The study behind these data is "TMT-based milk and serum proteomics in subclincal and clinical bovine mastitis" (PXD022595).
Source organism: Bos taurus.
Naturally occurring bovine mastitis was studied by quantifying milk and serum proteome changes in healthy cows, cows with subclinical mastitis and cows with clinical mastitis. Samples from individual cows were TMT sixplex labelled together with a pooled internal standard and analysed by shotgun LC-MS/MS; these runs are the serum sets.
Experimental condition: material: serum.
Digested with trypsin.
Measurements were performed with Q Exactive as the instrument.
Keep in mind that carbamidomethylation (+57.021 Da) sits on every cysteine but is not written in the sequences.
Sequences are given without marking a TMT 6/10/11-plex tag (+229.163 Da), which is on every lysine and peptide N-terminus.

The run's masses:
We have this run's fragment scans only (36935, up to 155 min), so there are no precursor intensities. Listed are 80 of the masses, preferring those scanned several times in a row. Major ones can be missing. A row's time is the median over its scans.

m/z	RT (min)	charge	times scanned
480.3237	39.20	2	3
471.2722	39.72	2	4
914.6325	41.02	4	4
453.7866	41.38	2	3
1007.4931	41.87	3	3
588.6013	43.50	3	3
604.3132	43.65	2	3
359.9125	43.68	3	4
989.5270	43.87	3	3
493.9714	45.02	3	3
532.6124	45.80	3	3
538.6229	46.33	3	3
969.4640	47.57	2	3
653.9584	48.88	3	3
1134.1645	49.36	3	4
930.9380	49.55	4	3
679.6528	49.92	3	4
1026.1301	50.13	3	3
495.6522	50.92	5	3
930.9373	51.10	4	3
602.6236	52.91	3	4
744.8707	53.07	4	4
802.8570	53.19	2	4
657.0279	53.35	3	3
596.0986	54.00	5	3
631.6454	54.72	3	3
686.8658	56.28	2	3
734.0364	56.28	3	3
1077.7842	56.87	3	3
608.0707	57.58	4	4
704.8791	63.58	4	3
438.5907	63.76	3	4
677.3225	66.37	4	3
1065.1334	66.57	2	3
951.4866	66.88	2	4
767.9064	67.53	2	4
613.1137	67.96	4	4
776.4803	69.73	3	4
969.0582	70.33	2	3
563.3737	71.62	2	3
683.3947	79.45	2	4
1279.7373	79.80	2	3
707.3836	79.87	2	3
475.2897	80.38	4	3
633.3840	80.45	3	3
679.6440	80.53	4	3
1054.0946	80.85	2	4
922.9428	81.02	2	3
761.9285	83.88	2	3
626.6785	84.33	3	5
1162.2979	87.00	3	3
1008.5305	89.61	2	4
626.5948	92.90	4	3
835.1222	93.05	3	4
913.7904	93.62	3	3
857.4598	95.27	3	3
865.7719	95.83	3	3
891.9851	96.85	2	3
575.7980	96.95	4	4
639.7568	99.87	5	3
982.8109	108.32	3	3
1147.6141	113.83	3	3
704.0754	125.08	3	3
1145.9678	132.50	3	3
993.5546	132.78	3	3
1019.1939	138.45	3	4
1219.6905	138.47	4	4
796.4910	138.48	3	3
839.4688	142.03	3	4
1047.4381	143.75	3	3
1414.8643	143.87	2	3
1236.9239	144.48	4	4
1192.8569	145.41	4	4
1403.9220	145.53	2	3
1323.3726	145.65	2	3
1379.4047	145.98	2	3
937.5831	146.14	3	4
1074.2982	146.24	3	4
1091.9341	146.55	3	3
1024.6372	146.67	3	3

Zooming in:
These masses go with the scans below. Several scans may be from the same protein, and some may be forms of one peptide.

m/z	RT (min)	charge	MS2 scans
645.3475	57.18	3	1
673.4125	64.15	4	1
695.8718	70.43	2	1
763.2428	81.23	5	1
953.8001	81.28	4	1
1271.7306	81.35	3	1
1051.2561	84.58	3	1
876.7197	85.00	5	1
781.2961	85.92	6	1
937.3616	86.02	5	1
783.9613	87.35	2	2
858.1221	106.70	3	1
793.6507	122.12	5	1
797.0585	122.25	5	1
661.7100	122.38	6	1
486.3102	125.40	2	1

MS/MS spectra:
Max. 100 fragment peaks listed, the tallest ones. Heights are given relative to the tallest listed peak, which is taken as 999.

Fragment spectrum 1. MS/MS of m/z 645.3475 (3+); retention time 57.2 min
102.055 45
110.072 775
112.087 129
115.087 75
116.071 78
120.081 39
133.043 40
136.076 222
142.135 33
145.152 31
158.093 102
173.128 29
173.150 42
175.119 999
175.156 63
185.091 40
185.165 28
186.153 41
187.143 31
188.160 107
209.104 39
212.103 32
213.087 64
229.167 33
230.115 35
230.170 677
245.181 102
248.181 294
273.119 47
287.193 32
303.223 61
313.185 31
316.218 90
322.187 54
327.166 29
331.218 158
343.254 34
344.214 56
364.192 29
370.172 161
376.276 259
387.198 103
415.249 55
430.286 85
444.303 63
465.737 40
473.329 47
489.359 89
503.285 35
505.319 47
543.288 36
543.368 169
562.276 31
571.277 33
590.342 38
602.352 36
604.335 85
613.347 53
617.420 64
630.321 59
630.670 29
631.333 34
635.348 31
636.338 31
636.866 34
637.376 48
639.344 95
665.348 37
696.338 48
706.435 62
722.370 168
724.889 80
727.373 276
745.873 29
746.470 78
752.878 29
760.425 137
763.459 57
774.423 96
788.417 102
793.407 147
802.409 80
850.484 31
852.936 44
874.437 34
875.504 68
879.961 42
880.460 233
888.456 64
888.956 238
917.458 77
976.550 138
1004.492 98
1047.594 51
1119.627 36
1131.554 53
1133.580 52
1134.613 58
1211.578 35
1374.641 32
Candidate peptides:
1. TIVYGSSNRPSGVPDR, 0.75
Ions assigned: 175.119 y1, 230.170 whole tag, 727.373 y7, 880.460 b15²⁺, 136.076 imm(Y), 543.368 b3, 370.172 y3-NH3, 331.218 b1, 793.407 y15-H2O²⁺, 112.087 imm(R-NH3), 387.198 y3, 158.093 y1-NH3, 774.423 b13²⁺, 639.344 precursor-H2O³⁺, 604.335 b9²⁺, 802.409 y15²⁺, 724.889 b12²⁺, 444.303 b2, 706.435 b4, 303.223 a1, 630.321 y6, 763.459 b5, 696.338 y13²⁺, 273.119 y2-NH3, 543.288 y5, 1211.578 y12-NH3, 1374.641 y13-NH3, 850.484 b6, 364.192 y7²⁺, 745.873 y14²⁺

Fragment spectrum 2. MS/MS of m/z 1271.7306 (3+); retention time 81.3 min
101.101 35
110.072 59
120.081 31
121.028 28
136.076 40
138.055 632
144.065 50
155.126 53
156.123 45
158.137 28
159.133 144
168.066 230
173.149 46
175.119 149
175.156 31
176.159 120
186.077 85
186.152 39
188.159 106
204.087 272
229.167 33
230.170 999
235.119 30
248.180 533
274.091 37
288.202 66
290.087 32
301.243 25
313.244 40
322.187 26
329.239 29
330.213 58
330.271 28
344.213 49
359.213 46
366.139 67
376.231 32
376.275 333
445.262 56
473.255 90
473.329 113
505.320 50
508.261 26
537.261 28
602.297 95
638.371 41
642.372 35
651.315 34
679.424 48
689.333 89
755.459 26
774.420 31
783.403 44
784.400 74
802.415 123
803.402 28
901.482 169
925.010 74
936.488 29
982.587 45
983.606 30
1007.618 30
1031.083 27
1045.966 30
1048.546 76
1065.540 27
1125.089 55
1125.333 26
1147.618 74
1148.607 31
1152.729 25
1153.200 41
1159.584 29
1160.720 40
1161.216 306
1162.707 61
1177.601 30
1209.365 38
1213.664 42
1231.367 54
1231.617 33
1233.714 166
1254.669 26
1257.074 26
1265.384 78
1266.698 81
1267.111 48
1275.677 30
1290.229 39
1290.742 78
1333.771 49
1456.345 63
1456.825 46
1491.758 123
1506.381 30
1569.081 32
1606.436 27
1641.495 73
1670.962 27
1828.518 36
Candidate peptides:
1. NEESLVFVQTDKPIYKPEQTVKFR via the M+1 peak, 0.99
Ions assigned: 230.170 whole tag, 1161.216 y13²⁺, 901.482 b6, 1233.714 y8, 175.119 y1, 802.415 b5, 1491.758 b11, 602.297 b3, 473.255 b2, 689.333 b4, 1290.742 b16²⁺ 13C, 1265.384 precursor-H2O³⁺, 1048.546 b7, 1147.618 b8, 925.010 b12²⁺, 784.400 b5-H2O, 1456.345 y18²⁺, 445.262 a2, 344.213 b1, 982.587 y12²⁺, 136.076 imm(Y), 1290.229 b16²⁺, 120.081 imm(F), 774.420 a5, 1007.618 y6, 1275.677 b9, 322.187 y2

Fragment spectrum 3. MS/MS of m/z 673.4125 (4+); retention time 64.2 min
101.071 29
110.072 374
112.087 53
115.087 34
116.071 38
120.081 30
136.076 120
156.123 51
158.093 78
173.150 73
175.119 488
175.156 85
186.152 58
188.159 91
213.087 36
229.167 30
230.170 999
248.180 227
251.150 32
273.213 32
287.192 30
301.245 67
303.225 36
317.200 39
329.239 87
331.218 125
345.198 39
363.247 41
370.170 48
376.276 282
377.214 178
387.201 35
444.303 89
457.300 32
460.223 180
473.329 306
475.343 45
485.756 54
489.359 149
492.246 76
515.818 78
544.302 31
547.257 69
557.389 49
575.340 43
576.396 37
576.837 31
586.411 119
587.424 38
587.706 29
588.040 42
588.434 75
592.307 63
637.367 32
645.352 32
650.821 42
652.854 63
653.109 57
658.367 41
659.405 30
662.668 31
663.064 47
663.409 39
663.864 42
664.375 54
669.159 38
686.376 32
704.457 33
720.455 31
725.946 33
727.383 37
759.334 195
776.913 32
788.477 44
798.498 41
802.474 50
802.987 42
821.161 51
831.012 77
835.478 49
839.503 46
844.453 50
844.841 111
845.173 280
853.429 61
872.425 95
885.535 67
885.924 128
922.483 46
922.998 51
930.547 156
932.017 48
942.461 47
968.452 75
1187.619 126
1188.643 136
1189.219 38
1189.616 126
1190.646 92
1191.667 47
Candidate peptides:
1. VQTDKPIYKPEQTVK, 0.90
Ions assigned: 230.170 whole tag, 376.276 y1, 930.547 y6, 136.076 imm(Y), 329.239 b1, 515.818 b5²⁺, 831.012 y10²⁺, 301.245 a1, 663.064 b11³⁺, 475.343 y2, 588.040 b9³⁺ 13C, 669.159 precursor-NH3⁴⁺, 576.396 y3, 704.457 y4, 725.946 y8²⁺, 457.300 b2, 101.071 imm(Q), 587.706 b9³⁺

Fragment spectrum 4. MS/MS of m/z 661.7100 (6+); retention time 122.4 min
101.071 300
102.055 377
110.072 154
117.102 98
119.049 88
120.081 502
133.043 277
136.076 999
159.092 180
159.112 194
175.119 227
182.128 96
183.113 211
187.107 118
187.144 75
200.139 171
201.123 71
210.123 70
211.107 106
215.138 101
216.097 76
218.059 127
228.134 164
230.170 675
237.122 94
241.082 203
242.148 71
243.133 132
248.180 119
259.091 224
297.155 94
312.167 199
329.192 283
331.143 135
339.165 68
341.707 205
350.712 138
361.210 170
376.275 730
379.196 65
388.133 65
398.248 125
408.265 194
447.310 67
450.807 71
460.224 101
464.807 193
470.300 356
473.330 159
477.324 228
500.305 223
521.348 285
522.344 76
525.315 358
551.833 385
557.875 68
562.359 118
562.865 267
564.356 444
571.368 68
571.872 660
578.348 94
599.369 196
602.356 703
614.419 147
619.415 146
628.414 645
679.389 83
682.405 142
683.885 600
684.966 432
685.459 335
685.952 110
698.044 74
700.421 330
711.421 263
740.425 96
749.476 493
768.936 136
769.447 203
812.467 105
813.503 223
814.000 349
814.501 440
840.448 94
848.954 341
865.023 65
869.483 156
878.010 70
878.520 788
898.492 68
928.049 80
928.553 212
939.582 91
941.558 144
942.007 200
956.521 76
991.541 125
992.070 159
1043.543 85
Candidate peptides:
1. MPKIITILEEEVQVSVCGLYTYGKPVPGR via the M+1 peak, 0.98
Ions assigned: 136.076 imm(Y), 878.520 b11²⁺, 602.356 y9²⁺, 230.170 whole tag, 571.872 b6²⁺, 628.414 b7²⁺, 683.885 y10²⁺, 749.476 b9²⁺, 814.501 b10²⁺ 13C, 551.833 y8²⁺, 102.055 imm(E), 525.315 y5, 470.300 y7²⁺, 814.000 b10²⁺, 848.954 y13²⁺, 101.071 imm(Q), 521.348 b5²⁺, 329.192 y3, 133.043 imm(C(cam)), 562.865 b6-H2O²⁺, 175.119 y1, 259.091 EE internal, 928.553 b12²⁺ 13C, 241.082 EE-H2O internal, 942.007 y15²⁺, 312.167 y3-NH3, 408.265 b3²⁺, 159.112 VS-CO internal, 464.807 b4²⁺, 200.139 VQ-CO internal, 361.210 b1, 228.134 VQ internal, 619.415 b7-H2O²⁺, 768.936 y12²⁺, 331.143 CGL internal, 243.133 LE internal, 218.059 CG internal, 991.541 y16²⁺, 187.107 VS internal, 215.138 IT internal, 740.425 y11²⁺, 840.448 y13-NH3²⁺, 578.348 YGK internal, 939.582 y7, 928.049 b12²⁺, 187.144 IT-CO internal, 898.492 y14²⁺, 388.133 EEE internal

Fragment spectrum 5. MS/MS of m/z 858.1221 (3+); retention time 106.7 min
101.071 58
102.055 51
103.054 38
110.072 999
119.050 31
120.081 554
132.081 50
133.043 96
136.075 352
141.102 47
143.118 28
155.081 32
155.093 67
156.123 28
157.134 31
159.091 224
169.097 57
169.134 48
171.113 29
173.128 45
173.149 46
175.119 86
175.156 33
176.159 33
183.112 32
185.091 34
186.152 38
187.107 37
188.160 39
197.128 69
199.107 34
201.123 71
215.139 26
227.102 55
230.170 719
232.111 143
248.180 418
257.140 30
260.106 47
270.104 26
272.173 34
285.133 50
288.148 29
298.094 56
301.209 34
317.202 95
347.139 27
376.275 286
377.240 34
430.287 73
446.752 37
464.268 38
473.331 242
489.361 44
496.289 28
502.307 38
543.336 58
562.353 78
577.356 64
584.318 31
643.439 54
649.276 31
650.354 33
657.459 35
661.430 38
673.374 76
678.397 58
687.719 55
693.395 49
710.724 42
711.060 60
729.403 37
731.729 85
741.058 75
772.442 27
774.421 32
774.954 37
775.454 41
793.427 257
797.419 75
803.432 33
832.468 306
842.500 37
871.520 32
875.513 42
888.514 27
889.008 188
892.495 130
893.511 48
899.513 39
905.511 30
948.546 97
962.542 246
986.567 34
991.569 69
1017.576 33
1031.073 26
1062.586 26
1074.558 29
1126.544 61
Candidate peptides:
1. SLFTDVVAEKDLFHCVSF, 0.99
Ions assigned: 110.072 imm(H), 230.170 whole tag, 120.081 imm(F), 832.468 b11²⁺, 793.427 b5, 962.542 b13²⁺, 889.008 b12²⁺, 892.495 b6, 133.043 imm(C(cam)), 317.202 b1, 673.374 AEKD internal, 430.287 b2, 991.569 b7, 577.356 b3, 678.397 b4, 102.055 imm(E), 775.454 b10²⁺ 13C, 774.954 b10²⁺, 649.276 y5, 347.139 CVS internal, 1031.073 b14²⁺

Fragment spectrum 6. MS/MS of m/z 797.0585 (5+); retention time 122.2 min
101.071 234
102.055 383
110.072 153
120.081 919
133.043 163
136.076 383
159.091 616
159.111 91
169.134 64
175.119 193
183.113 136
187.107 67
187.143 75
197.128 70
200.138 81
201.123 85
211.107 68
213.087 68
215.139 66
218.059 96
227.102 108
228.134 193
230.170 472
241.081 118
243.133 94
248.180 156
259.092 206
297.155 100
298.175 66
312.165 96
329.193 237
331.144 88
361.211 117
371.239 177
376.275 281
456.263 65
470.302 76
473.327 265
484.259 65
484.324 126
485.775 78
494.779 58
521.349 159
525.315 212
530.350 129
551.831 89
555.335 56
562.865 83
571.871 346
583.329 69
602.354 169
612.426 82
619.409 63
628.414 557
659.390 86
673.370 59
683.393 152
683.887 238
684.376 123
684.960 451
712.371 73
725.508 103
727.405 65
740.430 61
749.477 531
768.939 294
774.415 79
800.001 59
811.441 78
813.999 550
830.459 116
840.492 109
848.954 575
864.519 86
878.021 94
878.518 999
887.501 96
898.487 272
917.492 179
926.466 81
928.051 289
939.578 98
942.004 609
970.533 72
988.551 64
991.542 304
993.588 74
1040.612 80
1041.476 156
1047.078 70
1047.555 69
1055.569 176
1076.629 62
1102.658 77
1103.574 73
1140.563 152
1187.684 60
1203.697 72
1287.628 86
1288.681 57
Candidate peptides:
1. M(ox)PKIITILEEEVQVSVCGLYTYGKPVPGR via the M+1 peak, 0.75
2. MP(ox)KIITILEEEVQVSVCGLYTYGKPVPGR via the M+1 peak, 0.10
The site of the modification is ambiguous.
Ions assigned, taking the likeliest candidate: 942.004 y15²⁺, 848.954 y13²⁺, 230.170 whole tag, 102.055 imm(E), 136.076 imm(Y), 991.542 y16²⁺, 768.939 y12²⁺, 898.487 y14²⁺, 683.887 y10²⁺, 329.193 y3, 101.071 imm(Q), 525.315 y5, 175.119 y1, 1055.569 y17²⁺, 602.354 y9²⁺, 133.043 imm(C(cam)), 312.165 y3-NH3, 551.831 y8²⁺, 331.144 CGL internal, 1040.612 b14-H2O²⁺, 1102.658 y8, 470.302 y7²⁺, 1203.697 y9, 456.263 y10³⁺, 740.430 y11²⁺

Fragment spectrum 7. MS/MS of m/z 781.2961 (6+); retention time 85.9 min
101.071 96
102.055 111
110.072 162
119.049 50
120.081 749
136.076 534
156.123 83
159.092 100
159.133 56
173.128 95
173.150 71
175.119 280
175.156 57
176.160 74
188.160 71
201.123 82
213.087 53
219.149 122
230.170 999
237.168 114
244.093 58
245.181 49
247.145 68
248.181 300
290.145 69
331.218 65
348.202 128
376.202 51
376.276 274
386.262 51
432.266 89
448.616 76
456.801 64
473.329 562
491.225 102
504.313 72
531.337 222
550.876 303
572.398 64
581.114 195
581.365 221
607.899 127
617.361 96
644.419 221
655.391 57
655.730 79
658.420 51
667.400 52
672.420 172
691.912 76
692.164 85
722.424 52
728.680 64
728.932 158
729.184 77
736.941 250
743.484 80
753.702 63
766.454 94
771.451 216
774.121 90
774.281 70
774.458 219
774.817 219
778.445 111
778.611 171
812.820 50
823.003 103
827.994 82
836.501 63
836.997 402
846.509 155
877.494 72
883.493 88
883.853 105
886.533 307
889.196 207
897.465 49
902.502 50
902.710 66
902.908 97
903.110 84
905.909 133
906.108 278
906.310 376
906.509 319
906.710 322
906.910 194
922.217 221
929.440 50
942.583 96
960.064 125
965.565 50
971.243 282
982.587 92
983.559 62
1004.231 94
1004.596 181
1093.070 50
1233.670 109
Candidate peptides:
1. TTVLVKNEESLVFVQTDKPIYKPEQTVKFR, 0.99
Ions assigned: 230.170 whole tag, 120.081 imm(F), 136.076 imm(Y), 836.997 b11²⁺, 886.533 b12²⁺, 550.876 b6²⁺, 971.243 y18³⁺, 175.119 y1, 736.941 b9²⁺, 531.337 b3, 922.217 y17³⁺, 644.419 b4, 771.451 b10-H2O²⁺, 889.196 y16³⁺, 672.420 b8²⁺, 846.509 y15³⁺, 607.899 b7²⁺, 960.064 b13²⁺, 102.055 imm(E), 101.071 imm(Q), 617.361 y8²⁺, 982.587 y12²⁺, 432.266 b2, 827.994 b11-H2O²⁺, 743.484 b5, 655.730 y12³⁺ 13C, 504.313 y6²⁺, 331.218 b1, 655.391 y12³⁺, 812.820 y14³⁺

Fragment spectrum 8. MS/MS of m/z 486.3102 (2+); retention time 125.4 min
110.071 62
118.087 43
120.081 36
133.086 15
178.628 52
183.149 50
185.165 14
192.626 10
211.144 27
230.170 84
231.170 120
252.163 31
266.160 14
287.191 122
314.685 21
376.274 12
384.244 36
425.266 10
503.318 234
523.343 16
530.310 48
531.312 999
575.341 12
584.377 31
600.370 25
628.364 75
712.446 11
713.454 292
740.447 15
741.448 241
Candidate peptides:
1. GPFPIIV, 0.99
Ions assigned: 531.312 b3, 713.454 a5, 741.448 b5, 503.318 a3, 287.191 b1, 231.170 y2, 230.170 whole tag, 628.364 b4, 183.149 PI-CO internal, 118.087 y1, 120.081 imm(F), 384.244 b2, 211.144 PI internal, 600.370 a4

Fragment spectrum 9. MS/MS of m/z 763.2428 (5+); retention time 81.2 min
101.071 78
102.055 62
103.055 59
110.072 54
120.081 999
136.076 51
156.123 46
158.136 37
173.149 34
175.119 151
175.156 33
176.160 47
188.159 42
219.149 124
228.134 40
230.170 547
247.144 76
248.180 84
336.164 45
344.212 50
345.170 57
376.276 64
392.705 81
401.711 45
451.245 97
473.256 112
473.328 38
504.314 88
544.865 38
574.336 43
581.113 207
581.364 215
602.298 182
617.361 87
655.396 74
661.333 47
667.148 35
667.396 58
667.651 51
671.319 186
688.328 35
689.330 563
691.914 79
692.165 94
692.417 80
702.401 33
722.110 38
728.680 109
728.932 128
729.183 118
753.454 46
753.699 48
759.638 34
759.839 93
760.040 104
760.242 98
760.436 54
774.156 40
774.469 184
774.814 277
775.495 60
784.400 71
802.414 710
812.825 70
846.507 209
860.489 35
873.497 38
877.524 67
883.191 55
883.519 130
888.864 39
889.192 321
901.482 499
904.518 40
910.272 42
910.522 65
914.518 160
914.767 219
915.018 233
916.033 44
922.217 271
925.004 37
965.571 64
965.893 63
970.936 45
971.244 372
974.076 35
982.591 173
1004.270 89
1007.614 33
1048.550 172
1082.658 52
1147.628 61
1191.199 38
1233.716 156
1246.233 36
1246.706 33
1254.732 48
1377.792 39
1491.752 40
Compared with scan 7, this peptide measures about 870.56 Da lighter. The peaks in common include that scan's y8²⁺, y12²⁺, y12³⁺, y14³⁺, y15³⁺, y16³⁺, y17³⁺ and y18³⁺.
Candidate peptides:
1. NEESLVFVQTDKPIYKPEQTVKFR, 0.99
Ions assigned: 120.081 imm(F), 802.414 b5, 689.330 b4, 230.170 whole tag, 901.482 b6, 971.244 y18³⁺, 889.192 y16³⁺, 922.217 y17³⁺, 846.507 y15³⁺, 671.319 b4-H2O, 602.298 b3, 982.591 y12²⁺, 1048.550 b7, 1233.716 y8, 175.119 y1, 219.149 VF-CO internal, 473.256 b2, 760.040 precursor-NH3⁵⁺ 13C, 760.242 precursor-NH3⁵⁺ 13C2, 759.839 precursor-NH3⁵⁺, 1004.270 y19³⁺, 504.314 y6²⁺, 617.361 y8²⁺, 101.071 imm(Q), 247.144 VF internal, 655.396 y12³⁺, 784.400 b5-H2O, 812.825 y14³⁺, 877.524 y10²⁺, 102.055 imm(E), 1147.628 b8, 760.436 precursor-NH3⁵⁺ 13C3, 136.076 imm(Y), 344.212 b1, 661.333 a4, 574.336 TDK internal, 1491.752 b11, 228.134 VQ internal, 925.004 b12²⁺, 860.489 b16³⁺, 974.076 y12-NH3²⁺, 759.638 precursor-H2O⁵⁺, 1007.614 y6, 702.401 QTDK internal

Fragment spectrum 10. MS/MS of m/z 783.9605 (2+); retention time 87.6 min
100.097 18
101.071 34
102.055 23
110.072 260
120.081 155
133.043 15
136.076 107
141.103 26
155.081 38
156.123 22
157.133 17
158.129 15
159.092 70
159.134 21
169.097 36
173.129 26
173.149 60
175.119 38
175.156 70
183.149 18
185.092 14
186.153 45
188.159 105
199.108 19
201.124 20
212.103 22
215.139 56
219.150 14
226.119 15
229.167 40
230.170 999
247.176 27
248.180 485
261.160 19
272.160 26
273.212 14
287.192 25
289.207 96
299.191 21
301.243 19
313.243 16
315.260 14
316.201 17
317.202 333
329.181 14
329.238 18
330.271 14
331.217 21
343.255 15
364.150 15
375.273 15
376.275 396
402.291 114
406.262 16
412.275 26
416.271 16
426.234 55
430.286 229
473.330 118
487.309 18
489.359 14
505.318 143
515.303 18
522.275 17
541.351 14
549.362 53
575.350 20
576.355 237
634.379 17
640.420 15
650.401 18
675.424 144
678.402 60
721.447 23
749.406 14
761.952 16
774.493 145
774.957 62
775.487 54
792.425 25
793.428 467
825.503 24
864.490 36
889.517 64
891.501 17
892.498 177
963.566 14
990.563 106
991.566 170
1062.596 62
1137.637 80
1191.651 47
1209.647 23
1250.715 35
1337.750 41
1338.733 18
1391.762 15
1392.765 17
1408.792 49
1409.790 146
Against scan 5, the neutral mass is about 1005.44 Da lighter. Recurring here: scan 5's b1, b2, b4, b5, b6 and b7.
Candidate peptides:
1. SLFTDVVAEK, 0.99
Ions assigned: 230.170 whole tag, 793.428 b5, 376.275 y1, 317.202 b1, 576.355 y3, 430.286 b2, 892.498 b6, 991.566 b7, 120.081 imm(F), 774.493 y5, 675.424 y4, 505.318 y2, 402.291 a2, 990.563 y7, 289.207 a1, 1137.637 y8, 889.517 y6, 774.957 precursor-H2O²⁺, 1062.596 b8, 678.402 b4, 549.362 a3, 1191.651 b9, 1250.715 y9, 412.275 b2-H2O, 102.055 imm(E), 261.160 LF internal, 487.309 y2-H2O, 364.150 FTD internal, 963.566 a7

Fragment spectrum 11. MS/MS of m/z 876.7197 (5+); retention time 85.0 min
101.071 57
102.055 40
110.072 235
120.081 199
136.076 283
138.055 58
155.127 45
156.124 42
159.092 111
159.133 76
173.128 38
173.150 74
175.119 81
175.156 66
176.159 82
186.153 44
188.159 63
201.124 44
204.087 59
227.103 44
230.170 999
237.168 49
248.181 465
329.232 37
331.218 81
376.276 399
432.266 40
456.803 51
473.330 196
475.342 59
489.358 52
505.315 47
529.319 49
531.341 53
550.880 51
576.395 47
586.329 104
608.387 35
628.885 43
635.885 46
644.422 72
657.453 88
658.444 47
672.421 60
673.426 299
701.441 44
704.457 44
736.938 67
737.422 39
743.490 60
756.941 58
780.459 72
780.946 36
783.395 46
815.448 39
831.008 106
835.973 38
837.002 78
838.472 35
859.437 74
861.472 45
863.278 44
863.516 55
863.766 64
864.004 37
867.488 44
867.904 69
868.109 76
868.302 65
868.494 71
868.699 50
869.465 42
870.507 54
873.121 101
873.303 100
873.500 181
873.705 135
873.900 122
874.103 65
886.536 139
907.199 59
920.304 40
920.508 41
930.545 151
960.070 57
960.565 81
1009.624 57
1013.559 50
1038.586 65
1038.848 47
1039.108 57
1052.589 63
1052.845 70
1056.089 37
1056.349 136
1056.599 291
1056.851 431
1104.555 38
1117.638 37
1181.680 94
Against scan 7, the neutral mass is about 303.17 Da lighter. The peaks in common include that scan's b4, b5, b6²⁺, b8²⁺, b9²⁺, b11²⁺, b12²⁺ and b13²⁺. Moved by the same mass, divided by the ion's charge: scan 7's y12²⁺ to 831.008 (y10²⁺ here).
Candidate peptides:
1. TTVLVKNEESLVFVQTDKPIYKPEQTVK, 0.99
Ions assigned: 230.170 whole tag, 376.276 y1, 673.426 y11³⁺, 136.076 imm(Y), 120.081 imm(F), 873.500 precursor-NH3⁵⁺ 13C, 930.545 y6, 886.536 b12²⁺, 873.705 precursor-NH3⁵⁺ 13C2, 873.900 precursor-NH3⁵⁺ 13C3, 831.008 y10²⁺, 873.121 precursor-H2O⁵⁺, 873.303 precursor-NH3⁵⁺, 1181.680 b17²⁺, 960.565 b13²⁺ 13C, 331.218 b1, 837.002 b11²⁺, 780.459 b10²⁺, 644.422 b4, 736.938 b9²⁺, 743.490 b5, 672.421 b8²⁺, 907.199 b18³⁺, 475.342 y2, 101.071 imm(Q), 1009.624 y11²⁺, 960.070 b13²⁺, 531.341 b3, 550.880 b6²⁺, 576.395 y3, 635.885 y7-NH3²⁺, 704.457 y4, 102.055 imm(E), 432.266 b2

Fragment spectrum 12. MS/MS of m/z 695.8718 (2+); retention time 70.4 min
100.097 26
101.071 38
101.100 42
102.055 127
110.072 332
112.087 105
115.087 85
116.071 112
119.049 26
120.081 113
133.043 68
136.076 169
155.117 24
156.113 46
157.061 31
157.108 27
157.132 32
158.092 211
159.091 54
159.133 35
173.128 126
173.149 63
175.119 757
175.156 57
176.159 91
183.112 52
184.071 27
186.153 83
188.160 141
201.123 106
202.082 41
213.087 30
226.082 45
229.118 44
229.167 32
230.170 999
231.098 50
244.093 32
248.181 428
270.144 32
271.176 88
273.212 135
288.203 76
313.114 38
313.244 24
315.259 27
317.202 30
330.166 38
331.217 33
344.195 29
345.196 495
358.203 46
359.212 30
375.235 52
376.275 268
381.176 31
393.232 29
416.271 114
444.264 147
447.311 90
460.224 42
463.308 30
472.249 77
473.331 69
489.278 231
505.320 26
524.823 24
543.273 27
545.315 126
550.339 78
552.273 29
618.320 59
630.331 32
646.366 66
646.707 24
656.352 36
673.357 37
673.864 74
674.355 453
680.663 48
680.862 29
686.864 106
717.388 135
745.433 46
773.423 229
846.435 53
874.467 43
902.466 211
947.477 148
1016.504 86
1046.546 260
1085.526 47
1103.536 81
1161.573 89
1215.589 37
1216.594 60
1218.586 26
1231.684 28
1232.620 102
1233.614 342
Candidate peptides:
1. DVTEVENSLR, 0.99
Ions assigned: 230.170 whole tag, 175.119 y1, 345.196 b1, 674.355 b4, 1046.546 y9, 489.278 y4, 773.423 b5, 902.466 b6, 158.092 y1-NH3, 947.477 y8, 444.264 b2, 717.388 y6, 102.055 imm(E), 545.315 b3, 173.128 VT-CO internal, 416.271 a2, 686.864 precursor-H2O²⁺, 201.123 VT internal, 112.087 imm(R-NH3), 271.176 y2-NH3, 1016.504 b7, 1103.536 b8, 472.249 y4-NH3, 288.203 y2, 618.320 y5, 846.435 y7, 183.112 VT-H2O internal, 375.235 y3, 231.098 TE internal, 1085.526 b8-H2O, 745.433 a5, 226.082 EN-H2O internal, 229.118 EV internal, 874.467 a6, 202.082 NS internal, 330.166 VTE internal, 244.093 EN internal, 213.087 TE-H2O internal, 317.202 a1, 157.108 y1-H2O, 184.071 NS-H2O internal

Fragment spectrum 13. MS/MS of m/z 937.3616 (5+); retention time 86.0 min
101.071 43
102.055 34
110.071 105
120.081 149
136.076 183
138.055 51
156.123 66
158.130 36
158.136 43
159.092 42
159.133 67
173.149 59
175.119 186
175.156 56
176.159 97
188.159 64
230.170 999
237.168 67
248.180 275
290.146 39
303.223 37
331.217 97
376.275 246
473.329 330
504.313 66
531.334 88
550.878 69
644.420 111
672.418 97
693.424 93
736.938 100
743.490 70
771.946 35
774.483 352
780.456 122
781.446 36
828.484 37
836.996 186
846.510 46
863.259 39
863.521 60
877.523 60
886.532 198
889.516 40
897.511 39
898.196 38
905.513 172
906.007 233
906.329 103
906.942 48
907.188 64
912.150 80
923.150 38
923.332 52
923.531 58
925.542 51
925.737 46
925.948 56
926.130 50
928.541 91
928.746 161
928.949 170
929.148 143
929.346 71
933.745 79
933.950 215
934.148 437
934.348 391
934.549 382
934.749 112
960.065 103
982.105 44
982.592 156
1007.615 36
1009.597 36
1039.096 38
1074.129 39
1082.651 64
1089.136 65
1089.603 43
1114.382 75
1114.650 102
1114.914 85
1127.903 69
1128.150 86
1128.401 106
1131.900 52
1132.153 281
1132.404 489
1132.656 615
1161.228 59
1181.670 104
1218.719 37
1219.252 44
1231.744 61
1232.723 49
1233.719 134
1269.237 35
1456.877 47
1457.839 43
Same neutral mass as scan 7, in a different charge state and at about the same time. Shared peaks include scan 7's b9²⁺, b11²⁺, b12²⁺, b13²⁺, y1, y6²⁺, y12²⁺ and y15³⁺.
Candidate peptides:
1. TTVLVKNEESLVFVQTDKPIYKPEQTVKFR, 0.90
Ions assigned: 230.170 whole tag, 934.148 precursor-NH3⁵⁺ 13C, 934.348 precursor-NH3⁵⁺ 13C2, 934.549 precursor-NH3⁵⁺ 13C3, 774.483 y13³⁺, 933.950 precursor-NH3⁵⁺, 886.532 b12²⁺, 175.119 y1, 836.996 b11²⁺, 136.076 imm(Y), 982.592 y12²⁺, 120.081 imm(F), 1233.719 y8, 780.456 b10²⁺, 644.420 b4, 1181.670 b17²⁺, 960.065 b13²⁺, 736.938 b9²⁺, 331.217 b1, 672.418 b8²⁺, 531.334 b3, 933.745 precursor-H2O⁵⁺, 743.490 b5, 550.878 b6²⁺, 504.313 y6²⁺, 907.188 b18³⁺, 877.523 y10²⁺, 1161.228 y13²⁺, 925.542 y11-NH3²⁺, 846.510 y15³⁺, 101.071 imm(Q), 1218.719 y14²⁺, 828.484 b11-NH3²⁺, 303.223 a1, 1009.597 b14²⁺, 1007.615 y6, 1269.237 y15²⁺, 771.946 b10-NH3²⁺, 102.055 imm(E)

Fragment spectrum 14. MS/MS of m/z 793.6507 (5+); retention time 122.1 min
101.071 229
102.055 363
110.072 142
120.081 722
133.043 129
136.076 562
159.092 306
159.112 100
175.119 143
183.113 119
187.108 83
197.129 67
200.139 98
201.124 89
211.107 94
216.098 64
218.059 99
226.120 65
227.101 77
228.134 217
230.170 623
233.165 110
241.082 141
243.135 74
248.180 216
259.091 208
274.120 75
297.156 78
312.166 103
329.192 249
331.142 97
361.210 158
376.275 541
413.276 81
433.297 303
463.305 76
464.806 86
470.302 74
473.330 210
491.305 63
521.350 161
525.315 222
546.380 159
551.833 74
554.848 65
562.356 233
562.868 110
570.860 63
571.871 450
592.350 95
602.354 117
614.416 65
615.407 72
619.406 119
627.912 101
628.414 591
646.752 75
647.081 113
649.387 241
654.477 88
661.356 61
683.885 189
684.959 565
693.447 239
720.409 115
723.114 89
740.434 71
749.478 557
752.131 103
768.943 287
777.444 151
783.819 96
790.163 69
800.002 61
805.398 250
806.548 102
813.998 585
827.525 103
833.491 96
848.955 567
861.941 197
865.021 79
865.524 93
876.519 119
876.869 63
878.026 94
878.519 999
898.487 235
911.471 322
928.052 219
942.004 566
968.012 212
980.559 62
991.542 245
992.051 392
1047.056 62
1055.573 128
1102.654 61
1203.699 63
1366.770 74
Candidate peptides:
1. MPKIITILEEEVQVSVCGLYTYGKPVPGR, 0.99
Ions assigned: 878.519 b11²⁺, 230.170 whole tag, 628.414 b7²⁺, 813.998 b10²⁺, 848.955 y13²⁺, 942.004 y15²⁺, 684.959 b8²⁺, 136.076 imm(Y), 749.478 b9²⁺, 571.871 b6²⁺, 992.051 y16²⁺ 13C, 102.055 imm(E), 768.943 y12²⁺, 329.192 y3, 991.542 y16²⁺, 898.487 y14²⁺, 101.071 imm(Q), 525.315 y5, 928.052 b12²⁺, 228.134 VQ internal, 259.091 EE internal, 683.885 y10²⁺, 521.350 b5²⁺, 361.210 b1, 175.119 y1, 241.082 EE-H2O internal, 133.043 imm(C(cam)), 1055.573 y17²⁺, 619.406 b7-H2O²⁺, 602.354 y9²⁺, 562.868 b6-H2O²⁺, 312.166 y3-NH3, 159.112 VS-CO internal, 218.059 CG internal, 200.139 VQ-CO internal, 331.142 CGL internal, 464.806 b4²⁺, 187.108 VS internal, 470.302 y7²⁺, 243.135 LE internal, 551.833 y8²⁺, 1366.770 y10, 740.434 y11²⁺, 197.129 PV internal, 1203.699 y9, 1047.056 y17-NH3²⁺, 1102.654 y8, 661.356 y16³⁺

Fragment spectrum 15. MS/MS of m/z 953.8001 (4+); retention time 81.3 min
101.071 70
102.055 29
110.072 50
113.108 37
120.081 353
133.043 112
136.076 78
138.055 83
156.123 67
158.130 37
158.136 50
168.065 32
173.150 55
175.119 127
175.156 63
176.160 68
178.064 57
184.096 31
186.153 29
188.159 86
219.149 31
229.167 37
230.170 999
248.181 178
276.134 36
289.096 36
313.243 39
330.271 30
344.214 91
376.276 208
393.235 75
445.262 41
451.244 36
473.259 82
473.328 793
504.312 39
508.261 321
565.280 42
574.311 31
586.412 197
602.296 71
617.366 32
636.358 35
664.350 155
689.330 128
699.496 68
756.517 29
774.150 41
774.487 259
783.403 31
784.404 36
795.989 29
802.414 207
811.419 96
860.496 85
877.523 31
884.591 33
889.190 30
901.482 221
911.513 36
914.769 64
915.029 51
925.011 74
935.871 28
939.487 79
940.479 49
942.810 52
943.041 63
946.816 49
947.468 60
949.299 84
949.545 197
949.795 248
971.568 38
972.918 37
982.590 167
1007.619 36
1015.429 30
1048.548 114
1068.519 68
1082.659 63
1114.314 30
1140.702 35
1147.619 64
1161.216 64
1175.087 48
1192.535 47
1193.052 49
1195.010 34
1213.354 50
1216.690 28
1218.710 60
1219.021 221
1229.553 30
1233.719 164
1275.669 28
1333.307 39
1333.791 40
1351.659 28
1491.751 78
Same neutral mass as scan 9, in a different charge state and at about the same time. Recurring here: scan 9's y1, y6, y6²⁺, y8, y8²⁺, y10²⁺, y12²⁺ and y16³⁺.
Candidate peptides:
1. NEESLVFVQTDKPIYKPEQTVKFR, 0.99
Ions assigned: 230.170 whole tag, 120.081 imm(F), 774.487 y13³⁺, 949.795 precursor-NH3⁴⁺ 13C, 901.482 b6, 802.414 b5, 949.545 precursor-NH3⁴⁺, 982.590 y12²⁺, 1233.719 y8, 689.330 b4, 175.119 y1, 1048.548 b7, 344.214 b1, 860.496 b16³⁺, 949.299 precursor-H2O⁴⁺, 473.259 b2, 1491.751 b11, 136.076 imm(Y), 925.011 b12²⁺, 602.296 b3, 101.071 imm(Q), 1161.216 y13²⁺, 1147.619 b8, 1218.710 y14²⁺, 1213.354 b23³⁺, 445.262 a2, 1333.307 y16²⁺, 504.312 y6²⁺, 1007.619 y6, 784.404 b5-H2O, 617.366 y8²⁺, 574.311 a3, 877.523 y10²⁺, 889.190 y16³⁺, 102.055 imm(E), 795.989 y9²⁺, 1216.690 y8-NH3, 1275.669 b9, 935.871 b18³⁺

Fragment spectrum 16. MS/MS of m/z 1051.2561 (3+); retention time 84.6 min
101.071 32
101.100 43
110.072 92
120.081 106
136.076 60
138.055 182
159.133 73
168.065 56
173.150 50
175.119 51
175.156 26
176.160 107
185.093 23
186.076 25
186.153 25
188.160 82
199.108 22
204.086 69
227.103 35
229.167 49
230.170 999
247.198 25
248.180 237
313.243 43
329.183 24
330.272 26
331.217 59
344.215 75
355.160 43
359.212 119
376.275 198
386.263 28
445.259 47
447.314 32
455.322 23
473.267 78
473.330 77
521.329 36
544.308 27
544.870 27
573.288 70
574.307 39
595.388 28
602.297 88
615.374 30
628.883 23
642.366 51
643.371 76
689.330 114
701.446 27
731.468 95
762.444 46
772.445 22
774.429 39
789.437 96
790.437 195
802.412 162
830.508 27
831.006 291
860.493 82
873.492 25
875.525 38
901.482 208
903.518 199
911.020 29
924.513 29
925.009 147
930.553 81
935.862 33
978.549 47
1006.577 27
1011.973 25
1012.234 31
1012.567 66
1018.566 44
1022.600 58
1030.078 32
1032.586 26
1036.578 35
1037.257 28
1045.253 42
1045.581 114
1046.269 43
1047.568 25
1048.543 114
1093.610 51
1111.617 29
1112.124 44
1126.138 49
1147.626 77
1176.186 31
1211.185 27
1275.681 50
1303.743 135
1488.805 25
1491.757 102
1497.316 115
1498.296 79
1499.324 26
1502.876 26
Compared with scan 15, this peptide measures about 660.42 Da lighter. The peaks in common include that scan's b4, b5, b6, b7, b8, b9, b11 and b12²⁺. Moved by the same mass, divided by the ion's charge: that scan's y8 to 573.288 (y5 here), y13²⁺ to 831.006 (y10²⁺ here).
Candidate peptides:
1. NEESLVFVQTDKPIYKPEQTV, 0.99
Ions assigned: 230.170 whole tag, 831.006 y10²⁺, 901.482 b6, 802.412 b5, 925.009 b12²⁺, 1303.743 y9, 1048.543 b7, 689.330 b4, 1045.581 precursor-NH3³⁺, 120.081 imm(F), 1491.757 b11, 731.468 KPIY internal, 602.297 b3, 930.553 y6, 1147.626 b8, 643.371 y9-H2O²⁺, 344.215 b1, 573.288 y5, 136.076 imm(Y), 1093.610 y7, 1275.681 b9, 1126.138 y15²⁺, 445.259 a2, 1112.124 b15²⁺ 13C, 355.160 PEQ internal, 1045.253 precursor-H2O³⁺, 574.307 a3, 1030.078 b14²⁺, 101.071 imm(Q), 1111.617 b15²⁺, 873.492 a6, 329.183 y3-H2O

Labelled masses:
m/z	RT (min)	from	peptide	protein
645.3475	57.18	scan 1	TIVYGSSNRPSGVPDR (uncertain)	-
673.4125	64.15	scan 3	VQTDKPIYKPEQTVK	A2M
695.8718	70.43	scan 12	DVTEVENSLR	C2
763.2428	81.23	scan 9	NEESLVFVQTDKPIYKPEQTVKFR	A2M
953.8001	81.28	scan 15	NEESLVFVQTDKPIYKPEQTVKFR	A2M
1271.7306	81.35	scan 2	NEESLVFVQTDKPIYKPEQTVKFR via the M+1 peak	A2M
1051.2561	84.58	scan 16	NEESLVFVQTDKPIYKPEQTV	A2M
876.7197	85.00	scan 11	TTVLVKNEESLVFVQTDKPIYKPEQTVK	A2M
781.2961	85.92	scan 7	TTVLVKNEESLVFVQTDKPIYKPEQTVKFR	A2M
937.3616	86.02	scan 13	TTVLVKNEESLVFVQTDKPIYKPEQTVKFR	A2M
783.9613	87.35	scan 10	SLFTDVVAEK	A2M
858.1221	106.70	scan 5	SLFTDVVAEKDLFHCVSF	A2M
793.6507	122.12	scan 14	MPKIITILEEEVQVSVCGLYTYGKPVPGR	A2M
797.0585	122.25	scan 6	M(ox)PKIITILEEEVQVSVCGLYTYGKPVPGR via the M+1 peak (site uncertain)	A2M
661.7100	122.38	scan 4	MPKIITILEEEVQVSVCGLYTYGKPVPGR via the M+1 peak	A2M
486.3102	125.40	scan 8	GPFPIIV	CSN2

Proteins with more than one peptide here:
- Scans 2, 3, 4, 5, 6, 7, 9, 10, 11, 13, 14, 15 and 16: 8 peptides of Alpha-2-macroglobulin (A2M, Q7SIH1). These scans cover residues 72-89, 118-147 and 235-263 of its 1510 residues.